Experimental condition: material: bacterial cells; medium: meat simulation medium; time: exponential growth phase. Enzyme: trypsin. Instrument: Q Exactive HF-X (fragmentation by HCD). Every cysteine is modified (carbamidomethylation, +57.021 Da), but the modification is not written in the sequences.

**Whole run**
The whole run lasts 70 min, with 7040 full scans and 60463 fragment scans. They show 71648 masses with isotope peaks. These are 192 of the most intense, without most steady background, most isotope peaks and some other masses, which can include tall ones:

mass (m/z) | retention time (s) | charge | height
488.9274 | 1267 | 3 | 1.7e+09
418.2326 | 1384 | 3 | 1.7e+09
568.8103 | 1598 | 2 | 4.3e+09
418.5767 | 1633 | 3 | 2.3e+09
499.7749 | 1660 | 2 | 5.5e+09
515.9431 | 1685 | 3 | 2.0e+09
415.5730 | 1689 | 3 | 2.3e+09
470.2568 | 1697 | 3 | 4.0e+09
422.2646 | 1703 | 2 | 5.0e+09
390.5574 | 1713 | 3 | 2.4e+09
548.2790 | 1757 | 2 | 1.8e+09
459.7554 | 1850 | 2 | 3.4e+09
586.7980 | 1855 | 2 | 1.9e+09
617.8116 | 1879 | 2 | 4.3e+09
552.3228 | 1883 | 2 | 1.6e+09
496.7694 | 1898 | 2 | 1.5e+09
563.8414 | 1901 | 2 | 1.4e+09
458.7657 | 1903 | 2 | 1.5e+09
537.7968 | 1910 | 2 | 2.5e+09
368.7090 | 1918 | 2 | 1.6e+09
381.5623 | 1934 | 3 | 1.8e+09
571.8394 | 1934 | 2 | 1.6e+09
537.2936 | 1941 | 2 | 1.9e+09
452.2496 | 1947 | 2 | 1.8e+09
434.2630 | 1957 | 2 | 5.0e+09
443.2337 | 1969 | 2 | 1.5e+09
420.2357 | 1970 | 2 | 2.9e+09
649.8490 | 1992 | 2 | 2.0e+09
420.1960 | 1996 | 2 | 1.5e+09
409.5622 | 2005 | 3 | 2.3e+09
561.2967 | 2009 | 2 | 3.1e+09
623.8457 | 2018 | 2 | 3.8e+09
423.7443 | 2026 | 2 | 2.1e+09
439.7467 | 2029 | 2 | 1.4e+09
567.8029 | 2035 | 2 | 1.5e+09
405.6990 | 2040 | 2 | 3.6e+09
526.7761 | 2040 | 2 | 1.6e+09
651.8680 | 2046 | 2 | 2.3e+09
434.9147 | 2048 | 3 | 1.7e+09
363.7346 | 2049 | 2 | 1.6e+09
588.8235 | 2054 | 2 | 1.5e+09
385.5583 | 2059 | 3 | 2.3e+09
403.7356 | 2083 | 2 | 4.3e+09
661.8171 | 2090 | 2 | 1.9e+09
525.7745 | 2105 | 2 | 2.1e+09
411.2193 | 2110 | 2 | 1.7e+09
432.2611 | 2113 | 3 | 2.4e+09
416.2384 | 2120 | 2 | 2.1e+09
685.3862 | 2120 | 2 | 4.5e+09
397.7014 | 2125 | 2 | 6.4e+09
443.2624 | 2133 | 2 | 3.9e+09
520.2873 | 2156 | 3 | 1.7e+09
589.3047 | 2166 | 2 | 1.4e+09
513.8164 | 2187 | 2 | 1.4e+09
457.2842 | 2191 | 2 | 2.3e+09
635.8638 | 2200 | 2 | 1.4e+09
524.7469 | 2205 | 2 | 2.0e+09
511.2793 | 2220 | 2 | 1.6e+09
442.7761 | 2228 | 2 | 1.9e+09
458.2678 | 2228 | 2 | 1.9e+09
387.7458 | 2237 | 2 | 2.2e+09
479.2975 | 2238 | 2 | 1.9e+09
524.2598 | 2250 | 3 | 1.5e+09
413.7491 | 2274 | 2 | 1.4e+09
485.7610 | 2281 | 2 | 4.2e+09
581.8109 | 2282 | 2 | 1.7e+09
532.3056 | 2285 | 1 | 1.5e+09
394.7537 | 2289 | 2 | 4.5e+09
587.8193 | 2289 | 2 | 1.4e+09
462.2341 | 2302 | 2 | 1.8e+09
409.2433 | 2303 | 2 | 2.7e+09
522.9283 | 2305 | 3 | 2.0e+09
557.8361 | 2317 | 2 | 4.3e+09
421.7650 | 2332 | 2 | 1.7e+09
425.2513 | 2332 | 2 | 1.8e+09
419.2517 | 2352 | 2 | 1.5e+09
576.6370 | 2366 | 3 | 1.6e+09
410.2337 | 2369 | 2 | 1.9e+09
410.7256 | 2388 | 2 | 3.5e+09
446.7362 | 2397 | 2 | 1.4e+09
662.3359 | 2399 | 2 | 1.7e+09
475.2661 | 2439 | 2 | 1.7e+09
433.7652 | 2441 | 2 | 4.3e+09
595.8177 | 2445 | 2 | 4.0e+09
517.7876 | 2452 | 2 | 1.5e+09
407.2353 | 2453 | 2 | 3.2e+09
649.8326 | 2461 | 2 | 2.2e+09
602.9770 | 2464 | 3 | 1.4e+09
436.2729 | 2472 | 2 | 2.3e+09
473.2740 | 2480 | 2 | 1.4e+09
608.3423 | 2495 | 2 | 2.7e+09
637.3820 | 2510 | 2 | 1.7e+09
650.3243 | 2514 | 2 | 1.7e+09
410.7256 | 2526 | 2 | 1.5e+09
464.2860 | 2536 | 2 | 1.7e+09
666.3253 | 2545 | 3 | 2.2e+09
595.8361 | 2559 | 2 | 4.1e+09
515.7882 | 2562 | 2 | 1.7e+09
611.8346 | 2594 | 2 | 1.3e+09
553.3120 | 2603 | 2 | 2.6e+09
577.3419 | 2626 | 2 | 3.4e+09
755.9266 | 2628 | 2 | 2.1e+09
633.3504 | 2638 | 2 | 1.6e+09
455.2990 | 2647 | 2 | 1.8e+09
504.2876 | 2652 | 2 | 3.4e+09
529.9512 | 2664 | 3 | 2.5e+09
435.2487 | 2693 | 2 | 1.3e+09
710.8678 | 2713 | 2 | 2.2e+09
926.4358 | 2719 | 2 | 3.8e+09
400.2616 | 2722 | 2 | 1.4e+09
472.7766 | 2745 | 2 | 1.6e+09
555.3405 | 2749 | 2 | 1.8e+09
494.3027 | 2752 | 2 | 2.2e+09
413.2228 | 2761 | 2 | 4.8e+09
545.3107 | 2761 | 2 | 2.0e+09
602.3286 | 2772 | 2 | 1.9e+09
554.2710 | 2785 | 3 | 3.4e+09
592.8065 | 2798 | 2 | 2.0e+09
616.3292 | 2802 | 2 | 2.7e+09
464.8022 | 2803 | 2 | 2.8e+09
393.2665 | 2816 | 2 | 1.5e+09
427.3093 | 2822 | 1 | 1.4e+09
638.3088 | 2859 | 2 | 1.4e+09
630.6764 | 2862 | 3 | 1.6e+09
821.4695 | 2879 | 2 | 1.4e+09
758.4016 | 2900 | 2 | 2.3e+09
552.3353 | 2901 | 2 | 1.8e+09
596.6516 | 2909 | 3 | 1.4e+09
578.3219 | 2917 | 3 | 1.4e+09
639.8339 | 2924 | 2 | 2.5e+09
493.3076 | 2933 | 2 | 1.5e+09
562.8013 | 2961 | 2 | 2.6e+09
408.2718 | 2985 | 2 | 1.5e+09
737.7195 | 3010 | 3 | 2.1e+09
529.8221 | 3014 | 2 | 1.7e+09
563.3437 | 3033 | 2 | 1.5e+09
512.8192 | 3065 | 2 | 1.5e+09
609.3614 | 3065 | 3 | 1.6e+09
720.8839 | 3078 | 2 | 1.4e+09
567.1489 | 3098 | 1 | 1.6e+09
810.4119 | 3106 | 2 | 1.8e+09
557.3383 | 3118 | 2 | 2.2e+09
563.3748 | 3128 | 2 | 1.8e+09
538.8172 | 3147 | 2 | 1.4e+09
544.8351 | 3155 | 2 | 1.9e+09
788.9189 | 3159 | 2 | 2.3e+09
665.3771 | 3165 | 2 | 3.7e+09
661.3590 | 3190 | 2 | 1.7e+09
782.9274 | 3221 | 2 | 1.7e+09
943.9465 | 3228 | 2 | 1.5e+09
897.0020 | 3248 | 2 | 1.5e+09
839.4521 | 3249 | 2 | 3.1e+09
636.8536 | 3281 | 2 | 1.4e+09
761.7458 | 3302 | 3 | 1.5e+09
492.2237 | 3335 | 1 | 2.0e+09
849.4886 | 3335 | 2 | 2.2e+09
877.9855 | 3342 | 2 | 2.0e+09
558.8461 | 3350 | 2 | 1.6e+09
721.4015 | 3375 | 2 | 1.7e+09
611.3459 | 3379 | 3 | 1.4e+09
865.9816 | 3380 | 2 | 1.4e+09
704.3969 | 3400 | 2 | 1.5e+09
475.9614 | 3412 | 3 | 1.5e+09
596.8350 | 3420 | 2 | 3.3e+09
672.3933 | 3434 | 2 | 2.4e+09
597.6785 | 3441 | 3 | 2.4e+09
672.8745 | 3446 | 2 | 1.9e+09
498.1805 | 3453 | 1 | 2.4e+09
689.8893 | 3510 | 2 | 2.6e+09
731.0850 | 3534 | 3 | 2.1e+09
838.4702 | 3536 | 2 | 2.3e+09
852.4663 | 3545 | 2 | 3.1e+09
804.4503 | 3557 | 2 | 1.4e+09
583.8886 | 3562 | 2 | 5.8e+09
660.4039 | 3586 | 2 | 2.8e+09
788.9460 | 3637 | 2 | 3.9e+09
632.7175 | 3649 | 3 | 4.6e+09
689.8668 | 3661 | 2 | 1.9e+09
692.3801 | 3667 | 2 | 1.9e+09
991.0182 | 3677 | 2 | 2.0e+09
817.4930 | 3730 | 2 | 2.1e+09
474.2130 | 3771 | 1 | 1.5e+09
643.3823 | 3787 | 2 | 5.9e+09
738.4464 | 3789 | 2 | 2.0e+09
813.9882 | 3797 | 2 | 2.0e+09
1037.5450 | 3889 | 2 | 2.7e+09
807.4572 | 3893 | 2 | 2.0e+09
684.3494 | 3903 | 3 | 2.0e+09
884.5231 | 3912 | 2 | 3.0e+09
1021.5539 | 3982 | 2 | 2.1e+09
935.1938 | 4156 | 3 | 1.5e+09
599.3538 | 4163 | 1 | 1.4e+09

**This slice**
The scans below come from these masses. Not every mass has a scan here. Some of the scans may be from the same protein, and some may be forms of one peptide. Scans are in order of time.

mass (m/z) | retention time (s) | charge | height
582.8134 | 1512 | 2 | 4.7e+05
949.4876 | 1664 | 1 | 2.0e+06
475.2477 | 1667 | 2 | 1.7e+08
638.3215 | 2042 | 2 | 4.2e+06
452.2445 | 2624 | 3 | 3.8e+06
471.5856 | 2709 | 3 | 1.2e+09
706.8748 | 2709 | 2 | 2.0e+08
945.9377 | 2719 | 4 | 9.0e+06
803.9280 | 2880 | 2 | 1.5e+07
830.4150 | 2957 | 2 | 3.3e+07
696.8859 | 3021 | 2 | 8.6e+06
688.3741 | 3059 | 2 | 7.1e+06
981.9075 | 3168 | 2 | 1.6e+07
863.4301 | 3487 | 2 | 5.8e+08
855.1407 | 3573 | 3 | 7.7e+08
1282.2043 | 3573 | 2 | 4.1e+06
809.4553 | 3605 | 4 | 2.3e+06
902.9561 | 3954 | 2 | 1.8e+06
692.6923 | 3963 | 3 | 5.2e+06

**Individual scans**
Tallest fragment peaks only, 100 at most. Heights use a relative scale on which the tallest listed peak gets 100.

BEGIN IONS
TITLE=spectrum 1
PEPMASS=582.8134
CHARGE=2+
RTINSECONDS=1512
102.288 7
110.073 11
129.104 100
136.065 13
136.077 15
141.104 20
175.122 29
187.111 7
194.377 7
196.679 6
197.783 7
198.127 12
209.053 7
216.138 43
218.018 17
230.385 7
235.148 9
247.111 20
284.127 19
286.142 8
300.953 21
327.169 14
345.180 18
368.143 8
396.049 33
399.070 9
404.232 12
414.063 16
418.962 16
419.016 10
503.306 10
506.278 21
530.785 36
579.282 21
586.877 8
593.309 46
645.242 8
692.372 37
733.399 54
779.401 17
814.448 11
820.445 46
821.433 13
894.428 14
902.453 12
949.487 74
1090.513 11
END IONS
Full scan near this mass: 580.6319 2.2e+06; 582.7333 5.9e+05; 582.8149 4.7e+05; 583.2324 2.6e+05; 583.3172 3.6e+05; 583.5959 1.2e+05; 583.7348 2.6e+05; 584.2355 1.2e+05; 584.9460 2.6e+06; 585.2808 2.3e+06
First choice: SKEQVSPAYR (prob. 99%)
Peak identities: 949.487: y8, 820.445: y7, 593.309: y5, 216.138: b2, 692.372: y6, 530.785: y9-NH3²⁺, 175.122: y1, 506.278: y4, 345.180: b3, 136.077: imm Y, 327.169: b3-H2O, 198.127: b2-H2O, 187.111: int. VS

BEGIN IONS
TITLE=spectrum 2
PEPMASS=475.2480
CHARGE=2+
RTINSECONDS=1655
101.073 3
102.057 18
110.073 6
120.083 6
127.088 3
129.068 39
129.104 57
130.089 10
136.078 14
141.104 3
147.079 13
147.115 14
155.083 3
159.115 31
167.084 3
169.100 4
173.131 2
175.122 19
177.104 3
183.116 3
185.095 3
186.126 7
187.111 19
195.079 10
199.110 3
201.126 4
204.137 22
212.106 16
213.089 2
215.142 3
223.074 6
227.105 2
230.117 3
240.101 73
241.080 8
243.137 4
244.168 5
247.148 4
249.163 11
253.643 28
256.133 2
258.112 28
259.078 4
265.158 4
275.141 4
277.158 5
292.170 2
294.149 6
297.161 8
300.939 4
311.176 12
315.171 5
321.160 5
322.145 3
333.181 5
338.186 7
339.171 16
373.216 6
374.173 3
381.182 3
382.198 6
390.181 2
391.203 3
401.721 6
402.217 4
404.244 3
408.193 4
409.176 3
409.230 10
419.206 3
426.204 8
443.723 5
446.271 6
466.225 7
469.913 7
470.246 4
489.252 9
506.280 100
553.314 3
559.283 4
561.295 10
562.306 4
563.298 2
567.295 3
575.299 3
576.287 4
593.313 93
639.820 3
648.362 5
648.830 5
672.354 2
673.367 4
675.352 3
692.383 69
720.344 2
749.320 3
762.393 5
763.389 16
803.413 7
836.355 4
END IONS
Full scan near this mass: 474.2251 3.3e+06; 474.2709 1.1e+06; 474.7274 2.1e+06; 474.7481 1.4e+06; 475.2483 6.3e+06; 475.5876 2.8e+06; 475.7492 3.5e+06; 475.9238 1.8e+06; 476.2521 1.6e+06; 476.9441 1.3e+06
Relative to scan 1, this peptide measures about 215.13 Da lighter. Shared peaks include scan 1's y1, y4, y5 and y6.
First choice: EQVSPAYR (prob. 98%)
Peak identities: 506.280: y4, 593.313: y5, 240.101: b2-H2O, 692.383: y6, 159.115: int. VS-CO, 253.643: y4²⁺, 258.112: b2, 187.111: int. VS, 175.122: y1, 102.057: a1, 339.171: b3-H2O, 136.078: imm Y, 409.230: y3, 489.252: y4-NH3, 297.161: y5²⁺, 426.204: b4-H2O, 338.186: y2, 803.413: y7-NH3, 401.721: y7-H2O²⁺, 315.171: int. QVS, 321.160: y2-NH3, 169.100: int. PA, 576.287: y5-NH3, 141.104: int. PA-CO, 167.084: int. SP-H2O, 230.117: a2, 185.095: int. SP, 675.352: y6-NH3, 575.299: y5-H2O, 101.073: imm Q, 256.133: int. SPA

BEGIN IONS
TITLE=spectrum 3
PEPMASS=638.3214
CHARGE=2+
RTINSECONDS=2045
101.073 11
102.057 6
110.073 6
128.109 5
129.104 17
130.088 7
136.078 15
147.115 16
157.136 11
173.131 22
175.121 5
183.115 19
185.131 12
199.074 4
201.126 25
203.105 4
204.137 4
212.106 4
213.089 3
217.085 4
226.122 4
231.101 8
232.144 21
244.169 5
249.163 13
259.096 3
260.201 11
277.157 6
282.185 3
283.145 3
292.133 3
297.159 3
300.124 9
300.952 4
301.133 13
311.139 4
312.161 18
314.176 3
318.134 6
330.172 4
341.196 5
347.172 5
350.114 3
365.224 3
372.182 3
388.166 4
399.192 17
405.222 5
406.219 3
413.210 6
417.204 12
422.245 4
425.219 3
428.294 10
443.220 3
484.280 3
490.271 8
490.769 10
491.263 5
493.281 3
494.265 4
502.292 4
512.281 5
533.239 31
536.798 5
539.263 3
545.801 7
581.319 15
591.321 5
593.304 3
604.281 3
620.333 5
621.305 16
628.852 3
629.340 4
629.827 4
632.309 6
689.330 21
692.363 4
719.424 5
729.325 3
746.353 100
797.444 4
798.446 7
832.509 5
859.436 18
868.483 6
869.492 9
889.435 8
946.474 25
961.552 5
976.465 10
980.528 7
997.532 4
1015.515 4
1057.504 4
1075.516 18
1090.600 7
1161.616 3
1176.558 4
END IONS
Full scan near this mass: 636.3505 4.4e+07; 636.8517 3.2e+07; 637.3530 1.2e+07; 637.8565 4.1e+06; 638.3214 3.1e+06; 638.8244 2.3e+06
First choice: VTESIGGVGEDGR (prob. 99%)
Peak identities: 746.353: y8, 533.239: y5, 946.474: y10, 201.126: b2, 173.131: a2, 232.144: y2, 689.330: y7, 183.115: b2-H2O, 312.161: b3-H2O, 1075.516: y11, 859.436: y9, 399.192: b4-H2O, 417.204: b4, 300.124: int. TES-H2O, 231.101: int. TE, 632.309: y6, 318.134: int. TES, 102.057: imm E, 175.121: y1, 347.172: y3, 512.281: b5-H2O, 199.074: int. ES-H2O, 1176.558: y12, 1057.504: y11-H2O, 330.172: b3, 217.085: int. ES, 203.105: int. TE-CO, 213.089: int. TE-H2O, 729.325: y8-NH3

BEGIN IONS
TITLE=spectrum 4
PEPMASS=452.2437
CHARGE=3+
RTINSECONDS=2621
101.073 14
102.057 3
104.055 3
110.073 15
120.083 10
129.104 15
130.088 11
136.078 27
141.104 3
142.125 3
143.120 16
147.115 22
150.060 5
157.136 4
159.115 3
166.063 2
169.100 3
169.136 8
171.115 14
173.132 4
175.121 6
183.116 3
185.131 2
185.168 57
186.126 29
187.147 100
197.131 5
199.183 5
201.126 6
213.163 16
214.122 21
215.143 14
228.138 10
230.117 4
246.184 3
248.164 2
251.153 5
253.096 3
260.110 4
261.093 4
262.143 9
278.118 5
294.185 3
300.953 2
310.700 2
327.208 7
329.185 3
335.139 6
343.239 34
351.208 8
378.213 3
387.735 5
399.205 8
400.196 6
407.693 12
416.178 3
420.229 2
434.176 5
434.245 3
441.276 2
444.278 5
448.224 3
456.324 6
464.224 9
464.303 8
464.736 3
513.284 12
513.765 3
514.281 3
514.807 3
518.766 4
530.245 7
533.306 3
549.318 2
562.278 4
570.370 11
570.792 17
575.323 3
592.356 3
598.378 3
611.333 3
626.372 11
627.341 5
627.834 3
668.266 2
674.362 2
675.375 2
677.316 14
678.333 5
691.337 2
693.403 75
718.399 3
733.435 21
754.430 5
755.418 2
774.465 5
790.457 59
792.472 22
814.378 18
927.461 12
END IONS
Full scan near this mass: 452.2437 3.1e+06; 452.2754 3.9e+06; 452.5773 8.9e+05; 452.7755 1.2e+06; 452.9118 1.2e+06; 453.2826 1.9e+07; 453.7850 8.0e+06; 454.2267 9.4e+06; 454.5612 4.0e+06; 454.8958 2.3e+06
First choice: TLNVIHFMHDK (prob. 99%)
Peak identities: 187.147: a2, 147.115: y1, 814.378: y6, 570.792: y9²⁺, 129.104: y1-H2O, 110.073: imm H, 677.316: y5, 215.143: b2, 927.461: y7, 407.693: y6²⁺, 130.088: y1-NH3, 120.083: imm F, 262.143: y2, 399.205: y3, 327.208: int. LNV, 530.245: y4, 197.131: b2-H2O, 627.341: y10²⁺, 562.278: y9-NH3²⁺, 513.765: y8²⁺, 329.185: b3, 104.055: imm M, 416.178: int. HFM

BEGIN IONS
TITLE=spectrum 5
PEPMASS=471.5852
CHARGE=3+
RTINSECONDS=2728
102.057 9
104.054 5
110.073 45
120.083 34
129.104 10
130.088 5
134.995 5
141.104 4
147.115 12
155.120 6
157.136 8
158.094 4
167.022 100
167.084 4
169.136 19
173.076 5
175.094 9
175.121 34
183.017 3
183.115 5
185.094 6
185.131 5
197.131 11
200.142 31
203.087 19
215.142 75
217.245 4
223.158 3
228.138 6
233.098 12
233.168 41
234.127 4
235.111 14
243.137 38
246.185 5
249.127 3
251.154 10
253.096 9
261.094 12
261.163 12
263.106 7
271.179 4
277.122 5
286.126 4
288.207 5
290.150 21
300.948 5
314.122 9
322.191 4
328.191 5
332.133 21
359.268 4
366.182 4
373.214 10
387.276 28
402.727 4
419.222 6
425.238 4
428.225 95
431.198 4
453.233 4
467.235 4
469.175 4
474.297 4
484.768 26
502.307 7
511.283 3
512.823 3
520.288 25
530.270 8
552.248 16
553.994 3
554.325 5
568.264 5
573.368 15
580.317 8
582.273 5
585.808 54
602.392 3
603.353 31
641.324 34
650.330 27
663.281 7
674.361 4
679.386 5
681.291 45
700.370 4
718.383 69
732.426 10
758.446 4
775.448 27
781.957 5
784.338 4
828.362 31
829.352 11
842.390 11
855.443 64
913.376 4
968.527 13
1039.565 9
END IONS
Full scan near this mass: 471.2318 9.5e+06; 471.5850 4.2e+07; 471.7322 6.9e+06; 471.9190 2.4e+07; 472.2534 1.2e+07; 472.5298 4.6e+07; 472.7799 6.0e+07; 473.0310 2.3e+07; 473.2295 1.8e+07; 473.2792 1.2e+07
First choice: IEMALHDTDVLR (prob. 99%)
Peak identities: 428.225: y7²⁺, 215.142: a2, 718.383: y6, 855.443: y7, 585.808: y10²⁺, 110.073: imm H, 243.137: b2, 641.324: y11-H2O²⁺, 175.121: y1, 603.353: y5, 387.276: y3, 650.330: y11²⁺, 484.768: y8²⁺, 520.288: y9²⁺, 332.133: int. EMA, 203.087: int. MA, 968.527: y8, 261.094: int. EM, 233.098: int. EM-CO, 251.154: int. LH, 1039.565: y9, 314.122: int. EMA-H2O, 175.094: int. MA-CO, 253.096: int. HD, 102.057: imm E, 157.136: int. AL-CO, 502.307: y4, 419.222: y7-H2O²⁺, 104.054: imm M, 185.131: int. AL, 288.207: y2, 328.191: int. DVL, 158.094: y1-NH3, 467.235: int. LHDT, 453.233: int. MALH, 322.191: int. ALH, 271.179: y2-NH3, 469.175: int. HDTD, 700.370: y6-H2O, 366.182: int. LHD, 223.158: int. LH-CO, 511.283: y9-H2O²⁺

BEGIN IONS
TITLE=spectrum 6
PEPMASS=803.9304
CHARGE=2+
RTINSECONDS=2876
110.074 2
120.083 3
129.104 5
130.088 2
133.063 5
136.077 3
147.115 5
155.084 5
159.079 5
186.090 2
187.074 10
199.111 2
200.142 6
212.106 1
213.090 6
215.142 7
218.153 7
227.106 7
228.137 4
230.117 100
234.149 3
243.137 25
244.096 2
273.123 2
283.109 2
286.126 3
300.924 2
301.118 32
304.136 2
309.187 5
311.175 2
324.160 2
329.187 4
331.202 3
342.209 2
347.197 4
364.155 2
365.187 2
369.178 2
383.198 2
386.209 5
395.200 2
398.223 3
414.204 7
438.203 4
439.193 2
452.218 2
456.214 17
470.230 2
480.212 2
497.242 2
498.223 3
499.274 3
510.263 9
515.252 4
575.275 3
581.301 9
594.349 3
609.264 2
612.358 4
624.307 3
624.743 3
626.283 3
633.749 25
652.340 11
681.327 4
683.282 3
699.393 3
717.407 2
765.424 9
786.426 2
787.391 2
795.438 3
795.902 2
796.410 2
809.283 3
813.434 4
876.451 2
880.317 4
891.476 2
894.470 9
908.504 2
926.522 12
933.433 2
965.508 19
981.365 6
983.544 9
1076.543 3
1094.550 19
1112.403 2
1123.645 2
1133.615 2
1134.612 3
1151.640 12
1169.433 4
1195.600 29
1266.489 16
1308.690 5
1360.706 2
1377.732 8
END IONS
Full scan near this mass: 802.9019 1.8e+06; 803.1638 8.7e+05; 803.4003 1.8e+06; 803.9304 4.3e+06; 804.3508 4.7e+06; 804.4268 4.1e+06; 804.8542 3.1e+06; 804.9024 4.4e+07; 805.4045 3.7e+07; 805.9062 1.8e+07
First choice: FLHTLSNLGPAPEPN (prob. 99%)
Peak identities: 230.117: y2, 456.214: y4, 1151.640: b11, 926.522: b8, 983.544: b9, 1377.732: b13, 213.090: y2-NH3, 133.063: y1, 681.327: y7, 813.434: b7, 438.203: y4-H2O, 612.358: b5, 499.274: b4, 120.083: imm F, 699.393: b6, 624.307: y6, 398.223: b3, 594.349: b5-H2O, 1134.612: b11-NH3, 1123.645: a11, 395.200: int. PAPE, 796.410: b7-NH3, 908.504: b8-H2O, 1360.706: b13-NH3, 110.074: imm H, 439.193: y4-NH3, 324.160: int. PEP, 1133.615: b11-H2O, 212.106: y2-H2O

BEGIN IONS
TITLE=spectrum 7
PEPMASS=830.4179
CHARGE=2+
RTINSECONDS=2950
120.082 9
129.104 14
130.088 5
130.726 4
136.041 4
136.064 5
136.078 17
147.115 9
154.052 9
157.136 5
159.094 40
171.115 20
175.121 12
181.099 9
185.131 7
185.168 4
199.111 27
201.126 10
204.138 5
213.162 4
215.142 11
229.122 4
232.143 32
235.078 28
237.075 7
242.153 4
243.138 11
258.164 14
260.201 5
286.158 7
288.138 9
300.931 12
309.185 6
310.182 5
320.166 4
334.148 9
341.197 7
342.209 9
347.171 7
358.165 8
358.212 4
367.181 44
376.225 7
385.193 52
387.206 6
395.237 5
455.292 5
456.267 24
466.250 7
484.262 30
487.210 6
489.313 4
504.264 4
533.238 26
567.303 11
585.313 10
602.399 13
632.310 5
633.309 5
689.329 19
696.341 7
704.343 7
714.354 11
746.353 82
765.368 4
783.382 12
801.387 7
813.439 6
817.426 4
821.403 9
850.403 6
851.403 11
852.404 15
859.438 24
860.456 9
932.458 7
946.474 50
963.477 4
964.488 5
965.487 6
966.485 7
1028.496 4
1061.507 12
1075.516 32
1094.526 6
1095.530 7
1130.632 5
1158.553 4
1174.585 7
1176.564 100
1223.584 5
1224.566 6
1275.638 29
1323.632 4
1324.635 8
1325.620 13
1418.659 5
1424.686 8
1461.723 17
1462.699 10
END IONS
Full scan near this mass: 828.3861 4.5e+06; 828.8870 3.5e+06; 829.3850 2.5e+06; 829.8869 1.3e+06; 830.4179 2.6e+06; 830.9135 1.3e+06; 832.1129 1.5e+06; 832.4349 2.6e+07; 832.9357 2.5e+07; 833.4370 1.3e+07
Compared with scan 3, this peptide measures about 384.19 Da heavier. The peaks in common include scan 3's y5, y6, y7, y8, y9, y10, y11 and y12. Shifted by that mass: that scan's b2 to 585.313 (b5 here), b3 to 714.354 (b6 here), b4 to 801.387 (b7 here).
First choice: PTWVTESIGGVGEDGR (prob. 99%)
Peak identities: 1176.564: y12, 746.353: y8, 385.193: b3, 946.474: y10, 367.181: b3-H2O, 159.094: imm W, 1075.516: y11, 232.143: y2, 484.262: b4, 1275.638: y13, 199.111: b2, 533.238: y5, 859.438: y9, 456.267: a4, 171.115: a2, 689.329: y7, 1461.723: y14, 258.164: int. WV-CO, 783.382: b7-H2O, 175.121: y1, 567.303: b5-H2O, 714.354: b6, 201.126: int. VT, 585.313: b5, 181.099: b2-H2O, 821.403: prec-H2O²⁺, 288.138: int. TW, 696.341: b6-H2O, 286.158: int. WV, 347.171: y3, 801.387: b7, 466.250: b4-H2O, 387.206: int. TWV, 632.310: y6, 1158.553: y12-H2O

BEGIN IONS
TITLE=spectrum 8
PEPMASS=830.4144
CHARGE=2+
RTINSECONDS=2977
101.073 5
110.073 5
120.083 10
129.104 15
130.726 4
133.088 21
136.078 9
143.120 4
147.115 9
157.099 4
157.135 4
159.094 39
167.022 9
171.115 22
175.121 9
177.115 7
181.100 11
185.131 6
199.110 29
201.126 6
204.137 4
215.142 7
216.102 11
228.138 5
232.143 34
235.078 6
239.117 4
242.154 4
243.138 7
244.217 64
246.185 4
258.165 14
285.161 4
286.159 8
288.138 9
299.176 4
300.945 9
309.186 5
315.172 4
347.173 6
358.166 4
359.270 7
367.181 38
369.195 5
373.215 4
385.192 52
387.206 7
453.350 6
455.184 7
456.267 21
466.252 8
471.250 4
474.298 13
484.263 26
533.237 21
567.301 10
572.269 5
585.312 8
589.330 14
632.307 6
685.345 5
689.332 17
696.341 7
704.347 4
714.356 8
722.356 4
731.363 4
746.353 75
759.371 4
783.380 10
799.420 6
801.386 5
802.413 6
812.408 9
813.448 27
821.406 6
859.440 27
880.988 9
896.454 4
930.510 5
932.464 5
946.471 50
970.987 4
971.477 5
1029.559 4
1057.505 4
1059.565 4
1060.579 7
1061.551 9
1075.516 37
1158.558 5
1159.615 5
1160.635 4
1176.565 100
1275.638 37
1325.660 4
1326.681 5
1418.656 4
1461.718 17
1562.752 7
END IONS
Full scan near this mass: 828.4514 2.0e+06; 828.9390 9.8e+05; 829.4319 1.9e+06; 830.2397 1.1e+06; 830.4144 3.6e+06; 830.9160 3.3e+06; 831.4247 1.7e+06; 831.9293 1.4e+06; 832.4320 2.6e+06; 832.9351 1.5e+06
Same precursor as scan 7 and at about the same time. Shared peaks include scan 7's y7, y8, y9, y10, y11, y12, y13 and y14.
First choice: PTWVTESIGGVGEDGR (prob. 99%)
Peak identities: 1176.565: y12, 746.353: y8, 385.192: b3, 946.471: y10, 159.094: imm W, 367.181: b3-H2O, 1075.516: y11, 1275.638: y13, 232.143: y2, 199.110: b2, 859.440: y9, 484.263: b4, 171.115: a2, 456.267: a4, 533.237: y5, 689.332: y7, 1461.718: y14, 129.104: int. GV-CO, 258.165: int. WV-CO, 181.100: b2-H2O, 567.301: b5-H2O, 783.380: b7-H2O, 288.138: int. TW, 175.121: y1, 585.312: b5, 286.159: int. WV, 714.356: b6, 466.252: b4-H2O, 387.206: int. TWV, 1562.752: y15, 696.341: b6-H2O, 347.173: y3, 632.307: y6, 201.126: int. VT, 821.406: prec-H2O²⁺, 228.138: int. IGG, 1158.558: y12-H2O, 369.195: int. TWV-H2O, 801.386: b7, 896.454: b8-H2O, 1057.505: y11-H2O, 315.172: int. SIGG, 722.356: y14-H2O²⁺, 157.099: int. GV, 731.363: y14²⁺

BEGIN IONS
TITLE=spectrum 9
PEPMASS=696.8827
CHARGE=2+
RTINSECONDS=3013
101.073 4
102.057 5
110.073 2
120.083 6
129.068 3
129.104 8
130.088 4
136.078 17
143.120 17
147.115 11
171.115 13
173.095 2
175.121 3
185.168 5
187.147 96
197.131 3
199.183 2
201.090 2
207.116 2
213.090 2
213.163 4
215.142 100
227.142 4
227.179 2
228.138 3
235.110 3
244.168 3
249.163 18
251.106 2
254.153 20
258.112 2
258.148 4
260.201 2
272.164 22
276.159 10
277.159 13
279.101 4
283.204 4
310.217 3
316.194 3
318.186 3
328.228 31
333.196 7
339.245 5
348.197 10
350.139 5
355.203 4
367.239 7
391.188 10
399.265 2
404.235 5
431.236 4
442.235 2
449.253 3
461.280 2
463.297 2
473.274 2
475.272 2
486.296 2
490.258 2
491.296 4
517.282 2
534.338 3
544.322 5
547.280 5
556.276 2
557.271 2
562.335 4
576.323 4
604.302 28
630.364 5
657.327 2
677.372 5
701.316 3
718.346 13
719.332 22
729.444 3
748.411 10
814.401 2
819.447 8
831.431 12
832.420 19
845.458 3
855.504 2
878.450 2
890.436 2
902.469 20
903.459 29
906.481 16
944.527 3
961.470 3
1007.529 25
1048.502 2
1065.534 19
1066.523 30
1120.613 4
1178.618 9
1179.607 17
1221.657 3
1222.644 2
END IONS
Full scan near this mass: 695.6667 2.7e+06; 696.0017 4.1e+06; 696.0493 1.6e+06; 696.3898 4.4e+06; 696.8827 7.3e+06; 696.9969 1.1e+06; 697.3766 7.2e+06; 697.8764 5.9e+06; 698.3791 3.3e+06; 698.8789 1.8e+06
First choice: TLLYAINGGVDEK (prob. 99%)
Peak identities: 215.142: b2, 187.147: a2, 328.228: b3, 604.302: y6, 902.469: y9, 1065.534: y10, 249.163: int. LY-CO, 136.078: imm Y, 718.346: y7, 277.159: int. LY, 831.431: y8, 147.115: y1, 348.197: int. LYA, 391.188: y3, 276.159: y2, 1178.618: y11, 129.104: y1-H2O, 544.322: b5-H2O, 102.057: imm E, 547.280: y5, 258.148: y2-H2O, 562.335: b5, 130.088: y1-NH3, 491.296: b4, 235.110: int. YA, 197.131: b2-H2O, 701.316: y7-NH3, 310.217: b3-H2O, 534.338: a5, 228.138: int. IN, 490.258: y4, 461.280: int. LLYA, 207.116: int. YA-CO, 227.179: int. LL, 463.297: a4, 1048.502: y10-NH3, 199.183: int. LL-CO, 814.401: y8-NH3
Another precursor seems to contribute: GITITSAATTAAWK (2+), giving 171.115: b2, 272.164: b3, 333.196: y2, 404.235: y3, 475.272: y4, 486.296: b5, 576.323: y5, 677.372: y6, 748.411: y7, 819.447: y8, 906.481: y9, 1007.529: y10, 1120.613: y11, 1221.657: y12

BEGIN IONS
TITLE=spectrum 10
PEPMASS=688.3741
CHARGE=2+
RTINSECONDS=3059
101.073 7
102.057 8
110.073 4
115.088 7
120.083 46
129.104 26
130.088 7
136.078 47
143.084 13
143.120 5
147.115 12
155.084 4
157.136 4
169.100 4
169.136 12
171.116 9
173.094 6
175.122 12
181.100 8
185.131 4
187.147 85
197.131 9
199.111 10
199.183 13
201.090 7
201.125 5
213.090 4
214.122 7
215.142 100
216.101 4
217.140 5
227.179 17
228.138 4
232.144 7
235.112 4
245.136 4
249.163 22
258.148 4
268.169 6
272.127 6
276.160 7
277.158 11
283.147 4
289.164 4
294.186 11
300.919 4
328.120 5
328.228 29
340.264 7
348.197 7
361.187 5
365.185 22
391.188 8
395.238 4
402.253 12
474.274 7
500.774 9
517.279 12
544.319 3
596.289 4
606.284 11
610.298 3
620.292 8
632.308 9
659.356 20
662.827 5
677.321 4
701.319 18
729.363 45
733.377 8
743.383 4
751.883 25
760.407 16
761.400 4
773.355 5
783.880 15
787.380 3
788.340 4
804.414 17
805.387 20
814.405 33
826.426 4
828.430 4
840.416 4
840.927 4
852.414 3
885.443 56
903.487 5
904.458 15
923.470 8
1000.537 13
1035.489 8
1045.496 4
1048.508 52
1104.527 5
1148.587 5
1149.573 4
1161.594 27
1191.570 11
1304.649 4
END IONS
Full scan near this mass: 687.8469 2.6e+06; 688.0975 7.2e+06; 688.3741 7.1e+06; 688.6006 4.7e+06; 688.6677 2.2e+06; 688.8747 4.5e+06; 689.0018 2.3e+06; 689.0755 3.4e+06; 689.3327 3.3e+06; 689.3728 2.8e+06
First choice: TLLYAIN(-nh3)GGVDEK (prob. 35%)
Peak identities: 215.142: b2, 187.147: a2, 885.443: y9, 1048.508: y10, 136.078: imm Y, 814.405: y8, 328.228: b3, 1161.594: y11, 129.104: y1-H2O, 701.319: y7, 147.115: y1, 197.131: b2-H2O, 102.057: imm E, 391.188: y3, 130.088: y1-NH3, 276.160: y2, 348.197: int. LYA, 214.122: int. GGV, 272.127: int. GVD, 258.148: y2-H2O, 544.319: b5-H2O

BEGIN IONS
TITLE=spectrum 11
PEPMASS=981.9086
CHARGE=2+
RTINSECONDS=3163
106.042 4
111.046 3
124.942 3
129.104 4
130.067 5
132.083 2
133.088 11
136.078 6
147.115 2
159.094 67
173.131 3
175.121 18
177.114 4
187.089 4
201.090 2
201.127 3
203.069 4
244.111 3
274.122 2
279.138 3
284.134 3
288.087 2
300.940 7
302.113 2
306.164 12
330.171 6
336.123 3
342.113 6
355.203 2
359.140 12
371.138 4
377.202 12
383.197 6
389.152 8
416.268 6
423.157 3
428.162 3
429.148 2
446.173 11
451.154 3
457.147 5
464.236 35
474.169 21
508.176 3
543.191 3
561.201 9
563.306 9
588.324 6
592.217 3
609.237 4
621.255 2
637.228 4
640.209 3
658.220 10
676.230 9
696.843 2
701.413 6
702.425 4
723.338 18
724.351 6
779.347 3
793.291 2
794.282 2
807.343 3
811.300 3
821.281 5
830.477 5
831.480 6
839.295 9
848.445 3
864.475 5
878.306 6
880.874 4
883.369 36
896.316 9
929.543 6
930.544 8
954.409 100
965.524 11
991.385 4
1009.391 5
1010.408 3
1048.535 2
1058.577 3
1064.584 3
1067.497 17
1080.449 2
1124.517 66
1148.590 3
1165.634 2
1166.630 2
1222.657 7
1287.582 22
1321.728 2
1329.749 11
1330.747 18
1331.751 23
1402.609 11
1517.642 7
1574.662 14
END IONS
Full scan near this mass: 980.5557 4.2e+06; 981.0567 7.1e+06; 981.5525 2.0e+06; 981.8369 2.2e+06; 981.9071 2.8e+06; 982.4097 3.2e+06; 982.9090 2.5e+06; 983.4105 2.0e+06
First choice: SDWGDDYGIACCVSAMR (prob. 99%)
Peak identities: 954.409: y8, 159.094: imm W, 1124.517: y10, 883.369: y7, 464.236: y4, 1287.582: y11, 474.169: int. DWGD, 175.121: y1, 723.338: y6, 1067.497: y9, 1574.662: y14, 359.140: int. DWG, 377.202: y3, 306.164: y2, 1402.609: y12, 446.173: b4, 658.220: b6-H2O, 563.306: y5, 676.230: b6, 839.295: b7, 561.201: b5, 896.316: b8, 389.152: b3, 1517.642: y13, 136.078: imm Y, 878.306: b8-H2O, 821.281: b7-H2O, 371.138: b3-H2O, 991.385: b9-H2O, 880.874: y15²⁺, 203.069: b2, 811.300: a7, 543.191: b5-H2O, 451.154: int. GDDY, 428.162: b4-H2O, 244.111: int. WG, 336.123: int. DYG, 1080.449: b10, 288.087: int. GDD

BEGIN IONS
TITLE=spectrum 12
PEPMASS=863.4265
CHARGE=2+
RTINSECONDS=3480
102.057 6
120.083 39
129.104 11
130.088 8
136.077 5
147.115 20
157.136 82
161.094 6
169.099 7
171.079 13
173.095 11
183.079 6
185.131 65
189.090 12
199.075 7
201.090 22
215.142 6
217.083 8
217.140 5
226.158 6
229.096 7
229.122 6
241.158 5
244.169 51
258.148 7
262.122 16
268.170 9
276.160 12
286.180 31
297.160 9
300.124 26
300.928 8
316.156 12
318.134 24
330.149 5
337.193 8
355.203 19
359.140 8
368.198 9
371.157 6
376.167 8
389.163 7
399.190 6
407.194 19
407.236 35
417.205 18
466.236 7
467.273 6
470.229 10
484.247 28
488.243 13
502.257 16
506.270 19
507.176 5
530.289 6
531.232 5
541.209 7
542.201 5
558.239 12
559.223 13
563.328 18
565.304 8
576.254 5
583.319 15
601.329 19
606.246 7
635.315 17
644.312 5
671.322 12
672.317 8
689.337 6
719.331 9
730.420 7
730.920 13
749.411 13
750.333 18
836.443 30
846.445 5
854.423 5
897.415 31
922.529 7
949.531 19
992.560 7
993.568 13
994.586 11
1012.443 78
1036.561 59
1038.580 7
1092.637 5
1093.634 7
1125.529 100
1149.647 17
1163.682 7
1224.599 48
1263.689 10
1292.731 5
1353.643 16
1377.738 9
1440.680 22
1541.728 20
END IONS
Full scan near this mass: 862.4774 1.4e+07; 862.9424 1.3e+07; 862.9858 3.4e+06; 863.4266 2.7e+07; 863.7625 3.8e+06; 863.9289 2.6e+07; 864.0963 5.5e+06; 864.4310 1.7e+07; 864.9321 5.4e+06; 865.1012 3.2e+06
First choice: AITSEVLDFDEVMEK (prob. 99%)
Peak identities: 1125.529: y9, 157.136: a2, 1012.443: y8, 185.131: b2, 1224.599: y10, 120.083: imm F, 286.180: b3, 897.415: y7, 484.247: b5-H2O, 300.124: int. TSE-H2O, 318.134: int. TSE, 1440.680: y12, 1541.728: y13, 147.115: y1, 355.203: b4-H2O, 601.329: b6, 506.270: y4, 417.205: int. TSEV, 635.315: y5, 1353.643: y11, 502.257: b5, 583.319: b6-H2O, 171.079: int. TS-H2O, 276.160: y2, 189.090: int. TS, 316.156: int. SEV, 129.104: y1-H2O, 268.170: b3-H2O, 217.083: int. SE, 130.088: y1-NH3, 258.148: y2-H2O, 199.075: int. SE-H2O, 229.122: int. EV, 215.142: int. IT, 102.057: imm E, 161.094: int. TS-CO, 854.423: prec-H2O²⁺, 507.176: int. DFDE
Another precursor seems to contribute: EAFNNLSLSWGVYPK (2+), giving 201.090: b2, 244.169: y2, 407.236: y3, 563.328: y5, 689.337: b6, 749.411: y6, 836.443: y7, 949.531: y8, 1036.561: y9, 1149.647: y10, 1263.689: y11, 1377.738: y12

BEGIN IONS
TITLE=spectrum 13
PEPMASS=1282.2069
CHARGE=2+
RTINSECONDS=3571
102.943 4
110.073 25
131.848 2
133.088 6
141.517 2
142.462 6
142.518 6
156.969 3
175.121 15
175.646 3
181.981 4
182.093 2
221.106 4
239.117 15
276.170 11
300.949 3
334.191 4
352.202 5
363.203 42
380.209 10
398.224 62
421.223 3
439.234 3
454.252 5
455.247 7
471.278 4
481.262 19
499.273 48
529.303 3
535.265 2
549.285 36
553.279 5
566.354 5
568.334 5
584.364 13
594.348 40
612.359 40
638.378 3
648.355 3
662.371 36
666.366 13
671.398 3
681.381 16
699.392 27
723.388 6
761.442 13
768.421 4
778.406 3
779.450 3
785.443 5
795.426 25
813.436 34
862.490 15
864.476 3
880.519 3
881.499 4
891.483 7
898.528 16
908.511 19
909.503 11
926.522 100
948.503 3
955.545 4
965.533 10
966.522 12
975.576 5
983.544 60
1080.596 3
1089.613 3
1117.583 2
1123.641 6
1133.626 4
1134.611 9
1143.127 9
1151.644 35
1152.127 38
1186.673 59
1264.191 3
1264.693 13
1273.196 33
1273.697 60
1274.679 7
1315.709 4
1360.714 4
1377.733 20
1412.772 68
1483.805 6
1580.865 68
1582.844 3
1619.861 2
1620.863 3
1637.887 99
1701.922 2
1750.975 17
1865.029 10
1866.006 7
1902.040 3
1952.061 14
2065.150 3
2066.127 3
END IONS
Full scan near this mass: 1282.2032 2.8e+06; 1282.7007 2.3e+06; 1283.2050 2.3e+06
Compared with scan 6, this peptide measures about 956.55 Da heavier. The peaks in common include scan 6's b4, b5, b6, b7, b8, b9, b11 and b13. Moved by the same mass: scan 6's y1 to 1089.613 (y9 here), y2 to 1186.673 (y10 here), y4 to 1412.772 (y12 here), y6 to 1580.865 (y14 here), y7 to 1637.887 (y15 here).
First choice: FLHTLSNLGPAPEPNLTVLWSTR (prob. 99%)
Peak identities: 926.522: b8, 1637.887: y15, 1580.865: y14, 1412.772: y12, 398.224: b3, 1273.697: prec-NH3²⁺, 983.544: b9, 1186.673: y10, 499.273: b4, 363.203: y3, 612.359: b5, 594.348: b5-H2O, 1152.127: y21²⁺, 662.371: y5, 549.285: y4, 1151.644: b11, 813.436: b7, 1273.196: prec-H2O²⁺, 699.392: b6, 110.073: imm H, 795.426: b7-H2O, 1377.733: b13, 481.262: b4-H2O, 908.511: b8-H2O, 1750.975: y16, 681.381: b6-H2O, 898.528: a8, 862.490: y7, 239.117: int. HT, 175.121: y1, 1952.061: y18, 584.364: a5, 761.442: y6, 966.522: b9-NH3, 909.503: b8-NH3, 276.170: y2, 965.533: b9-H2O, 1865.029: y17, 380.209: b3-H2O, 1143.127: y21-H2O²⁺, 1134.611: b11-NH3, 1123.641: a11, 1483.805: y13, 352.202: int. LHT, 975.576: y8, 785.443: a7, 955.545: a9, 471.278: a4, 1133.626: b11-H2O, 221.106: int. HT-H2O, 1360.714: b13-NH3, 1315.709: y11, 334.191: int. LHT-H2O, 1620.863: y15-NH3, 2065.150: y19, 439.234: int. HTLS, 1089.613: y9, 1080.596: b10, 671.398: a6, 1902.040: b18, 1701.922: b16

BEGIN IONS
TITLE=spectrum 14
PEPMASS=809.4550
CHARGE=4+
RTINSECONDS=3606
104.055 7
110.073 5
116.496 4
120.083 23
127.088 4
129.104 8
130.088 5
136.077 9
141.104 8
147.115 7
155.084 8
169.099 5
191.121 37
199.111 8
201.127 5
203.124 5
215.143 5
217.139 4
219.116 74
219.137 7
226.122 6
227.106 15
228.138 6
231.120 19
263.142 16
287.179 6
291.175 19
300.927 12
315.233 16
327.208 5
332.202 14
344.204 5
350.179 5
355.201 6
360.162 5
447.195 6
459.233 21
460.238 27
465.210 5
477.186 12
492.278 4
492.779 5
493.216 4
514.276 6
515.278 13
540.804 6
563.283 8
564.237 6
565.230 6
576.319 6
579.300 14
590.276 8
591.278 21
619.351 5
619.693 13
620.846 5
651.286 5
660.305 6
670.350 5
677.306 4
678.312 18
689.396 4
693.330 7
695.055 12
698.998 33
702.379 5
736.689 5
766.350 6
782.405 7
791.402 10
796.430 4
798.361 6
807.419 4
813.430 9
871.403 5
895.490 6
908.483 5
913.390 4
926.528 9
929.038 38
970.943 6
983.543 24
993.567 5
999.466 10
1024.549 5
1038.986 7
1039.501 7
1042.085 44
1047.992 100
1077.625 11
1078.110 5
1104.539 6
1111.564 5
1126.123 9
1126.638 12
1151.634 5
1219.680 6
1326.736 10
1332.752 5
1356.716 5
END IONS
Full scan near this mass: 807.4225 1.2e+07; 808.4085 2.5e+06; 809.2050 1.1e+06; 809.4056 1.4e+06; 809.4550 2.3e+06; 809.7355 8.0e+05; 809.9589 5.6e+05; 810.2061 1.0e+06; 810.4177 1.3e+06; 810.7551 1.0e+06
First choice: FLHTLSNLGPAPEPNLTVLWSTRLPQGFK selected as M+1 (prob. 90%)
Peak identities: 1042.085: y18²⁺, 929.038: y16²⁺, 983.543: b9, 120.083: imm F, 619.693: y16³⁺, 695.055: y18³⁺, 926.528: b8, 1126.123: y20²⁺, 813.430: b7, 129.104: y1-H2O, 147.115: y1, 226.122: int. GPA, 540.804: b10²⁺, 1219.680: y10, 576.319: y5, 110.073: imm H, 1332.752: y11, 1151.634: b11, 130.088: y1-NH3, 492.779: b9²⁺ iso1, 993.567: y17²⁺, 492.278: b9²⁺, 689.396: y6

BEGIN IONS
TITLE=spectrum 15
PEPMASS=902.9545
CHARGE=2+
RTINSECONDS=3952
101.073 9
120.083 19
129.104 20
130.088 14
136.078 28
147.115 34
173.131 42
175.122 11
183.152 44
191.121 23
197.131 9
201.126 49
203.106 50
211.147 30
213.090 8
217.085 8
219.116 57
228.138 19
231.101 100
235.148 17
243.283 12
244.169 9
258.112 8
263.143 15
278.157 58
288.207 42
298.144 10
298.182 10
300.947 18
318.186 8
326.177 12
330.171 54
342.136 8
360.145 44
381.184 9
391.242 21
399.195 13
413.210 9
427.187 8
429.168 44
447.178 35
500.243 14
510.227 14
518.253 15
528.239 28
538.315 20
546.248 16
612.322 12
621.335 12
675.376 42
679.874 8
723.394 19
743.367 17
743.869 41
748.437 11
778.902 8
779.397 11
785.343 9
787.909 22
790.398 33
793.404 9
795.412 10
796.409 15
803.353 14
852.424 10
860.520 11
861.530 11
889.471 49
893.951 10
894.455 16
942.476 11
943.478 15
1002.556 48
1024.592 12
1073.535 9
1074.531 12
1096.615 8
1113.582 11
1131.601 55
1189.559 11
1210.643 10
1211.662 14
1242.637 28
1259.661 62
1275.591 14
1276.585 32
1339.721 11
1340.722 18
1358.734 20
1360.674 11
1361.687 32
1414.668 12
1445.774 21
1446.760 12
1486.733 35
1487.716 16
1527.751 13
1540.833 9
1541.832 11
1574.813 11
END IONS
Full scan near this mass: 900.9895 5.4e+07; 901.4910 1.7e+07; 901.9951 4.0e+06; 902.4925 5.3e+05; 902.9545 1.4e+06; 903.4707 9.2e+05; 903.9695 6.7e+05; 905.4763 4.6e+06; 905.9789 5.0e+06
First choice: TEESVQEIVDHFIMK (prob. 99%)
Peak identities: 231.101: b2, 1259.661: y10, 278.157: y2, 1131.601: y9, 203.106: a2, 889.471: y7, 1002.556: y8, 360.145: b3, 429.168: b4-H2O, 675.376: y5, 447.178: b4, 147.115: y1, 790.398: y6, 528.239: b5-H2O, 1242.637: y10-NH3, 787.909: y13²⁺, 391.242: y3, 1445.774: y12, 129.104: y1-H2O, 1358.734: y11, 538.315: y4, 120.083: imm F, 228.138: int. VQ, 1340.722: y11-H2O, 546.248: b5, 894.455: prec-H2O²⁺ iso1, 518.253: a5, 130.088: y1-NH3, 803.353: b7, 1527.751: b13, 621.335: y10-H2O²⁺, 1414.668: b12, 1113.582: y9-H2O, 1574.813: y13, 779.397: y13-NH3²⁺, 852.424: y14²⁺, 893.951: prec-H2O²⁺, 785.343: b7-H2O, 101.073: imm Q, 258.112: int. QE, 213.090: b2-H2O, 342.136: b3-H2O, 217.085: int. ES, 778.902: y13-H2O²⁺, 679.874: y11²⁺

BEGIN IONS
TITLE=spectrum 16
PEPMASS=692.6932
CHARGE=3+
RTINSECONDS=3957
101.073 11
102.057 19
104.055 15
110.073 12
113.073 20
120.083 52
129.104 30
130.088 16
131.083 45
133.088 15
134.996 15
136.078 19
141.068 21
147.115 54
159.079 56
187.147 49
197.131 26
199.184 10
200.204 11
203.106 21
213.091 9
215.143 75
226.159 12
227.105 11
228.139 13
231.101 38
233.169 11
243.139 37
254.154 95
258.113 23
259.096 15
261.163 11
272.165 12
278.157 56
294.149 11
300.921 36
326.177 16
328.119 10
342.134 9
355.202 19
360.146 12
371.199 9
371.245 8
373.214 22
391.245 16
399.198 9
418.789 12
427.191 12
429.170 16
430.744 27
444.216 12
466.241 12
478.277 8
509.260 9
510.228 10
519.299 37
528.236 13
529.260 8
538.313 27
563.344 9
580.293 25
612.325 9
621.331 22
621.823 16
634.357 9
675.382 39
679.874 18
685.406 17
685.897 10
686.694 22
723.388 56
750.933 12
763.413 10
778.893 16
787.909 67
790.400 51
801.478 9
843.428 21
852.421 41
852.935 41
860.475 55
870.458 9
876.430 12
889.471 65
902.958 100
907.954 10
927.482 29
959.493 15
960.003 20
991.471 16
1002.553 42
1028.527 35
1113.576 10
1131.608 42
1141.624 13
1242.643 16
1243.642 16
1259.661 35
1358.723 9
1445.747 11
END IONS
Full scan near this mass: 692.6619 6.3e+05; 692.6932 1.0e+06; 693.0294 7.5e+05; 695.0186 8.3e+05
Against scan 15, the neutral mass is about 271.16 Da heavier. Recurring here: scan 15's y8, y9, y10, y11, y11²⁺, y12, y13²⁺ and y14²⁺.
First choice: GTLTEESVQEIVDHFIMK (prob. 99%)
Peak identities: 902.958: y15²⁺, 254.154: b3-H2O, 215.143: int. TL, 787.909: y13²⁺, 889.471: y7, 723.388: y12²⁺, 159.079: b2, 278.157: y2, 147.115: y1, 120.083: imm F, 790.400: y6, 187.147: int. TL-CO, 131.083: a2, 1002.553: y8, 1131.608: y9, 852.421: y14²⁺, 675.382: y5, 231.101: int. TE, 243.139: int. EI, 1259.661: y10, 129.104: y1-H2O, 538.313: y4, 197.131: int. TL-H2O, 258.113: int. QE, 621.331: y10-H2O²⁺, 686.694: prec-H2O³⁺, 373.214: b4, 843.428: y14-H2O²⁺, 141.068: b2-H2O, 203.106: int. TE-CO, 960.003: y16²⁺ iso1, 355.202: b4-H2O, 102.057: imm E, 679.874: y11²⁺, 391.245: y3, 130.088: y1-NH3, 1243.642: y10-NH3 iso1, 778.893: y13-H2O²⁺, 621.823: y10-NH3²⁺, 1242.643: y10-NH3, 959.493: y16²⁺, 104.055: imm M, 259.096: int. EE, 228.139: int. VQ, 110.073: imm H, 444.216: int. ESVQ, 360.146: int. TEE, 272.165: b3, 261.163: int. FI, 101.073: imm Q, 233.169: int. FI-CO, 1445.747: y12, 1113.576: y9-H2O, 371.199: int. QEI, 213.091: int. TE-H2O, 1358.723: y11, 342.134: int. TEE-H2O

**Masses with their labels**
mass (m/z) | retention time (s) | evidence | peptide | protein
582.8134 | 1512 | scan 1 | SKEQVSPAYR | pflB
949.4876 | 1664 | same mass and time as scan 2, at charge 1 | EQVSPAYR | pflB
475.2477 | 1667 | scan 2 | EQVSPAYR | pflB
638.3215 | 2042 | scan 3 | VTESIGGVGEDGR | pflB
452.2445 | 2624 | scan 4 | TLNVIHFMHDK | pflB
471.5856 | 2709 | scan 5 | IEMALHDTDVLR | pflB
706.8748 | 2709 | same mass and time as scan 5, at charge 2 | IEMALHDTDVLR | pflB
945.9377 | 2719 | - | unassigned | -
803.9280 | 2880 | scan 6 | FLHTLSNLGPAPEPN | pflB
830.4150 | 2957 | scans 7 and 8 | PTWVTESIGGVGEDGR | pflB
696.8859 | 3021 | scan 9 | TLLYAINGGVDEK | pflB
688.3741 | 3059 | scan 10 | TLLYAIN(-nh3)GGVDEK (only a guess) | pflB, if the peptide is right
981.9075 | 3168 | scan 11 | SDWGDDYGIACCVSAMR | pflB
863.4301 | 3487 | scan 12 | AITSEVLDFDEVMEK | pflB
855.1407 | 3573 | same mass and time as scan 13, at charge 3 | FLHTLSNLGPAPEPNLTVLWSTR | pflB
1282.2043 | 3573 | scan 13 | FLHTLSNLGPAPEPNLTVLWSTR | pflB
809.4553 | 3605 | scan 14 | FLHTLSNLGPAPEPNLTVLWSTRLPQGFK selected as M+1 | pflB
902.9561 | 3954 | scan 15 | TEESVQEIVDHFIMK | pflB
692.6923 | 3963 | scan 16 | GTLTEESVQEIVDHFIMK | pflB

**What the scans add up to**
- Scans 1, 2, 3, 4, 5, 6, 7, 8, 9, 11, 12, 13, 14, 15 and 16: 14 peptides of Formate acetyltransferase (pflB, A0A2X0QM41). These scans cover residues 296-313, 333-348, 358-386, 409-425, 442-479, 494-504 and 510-521 of its 755 residues. Scan 10 may belong here too.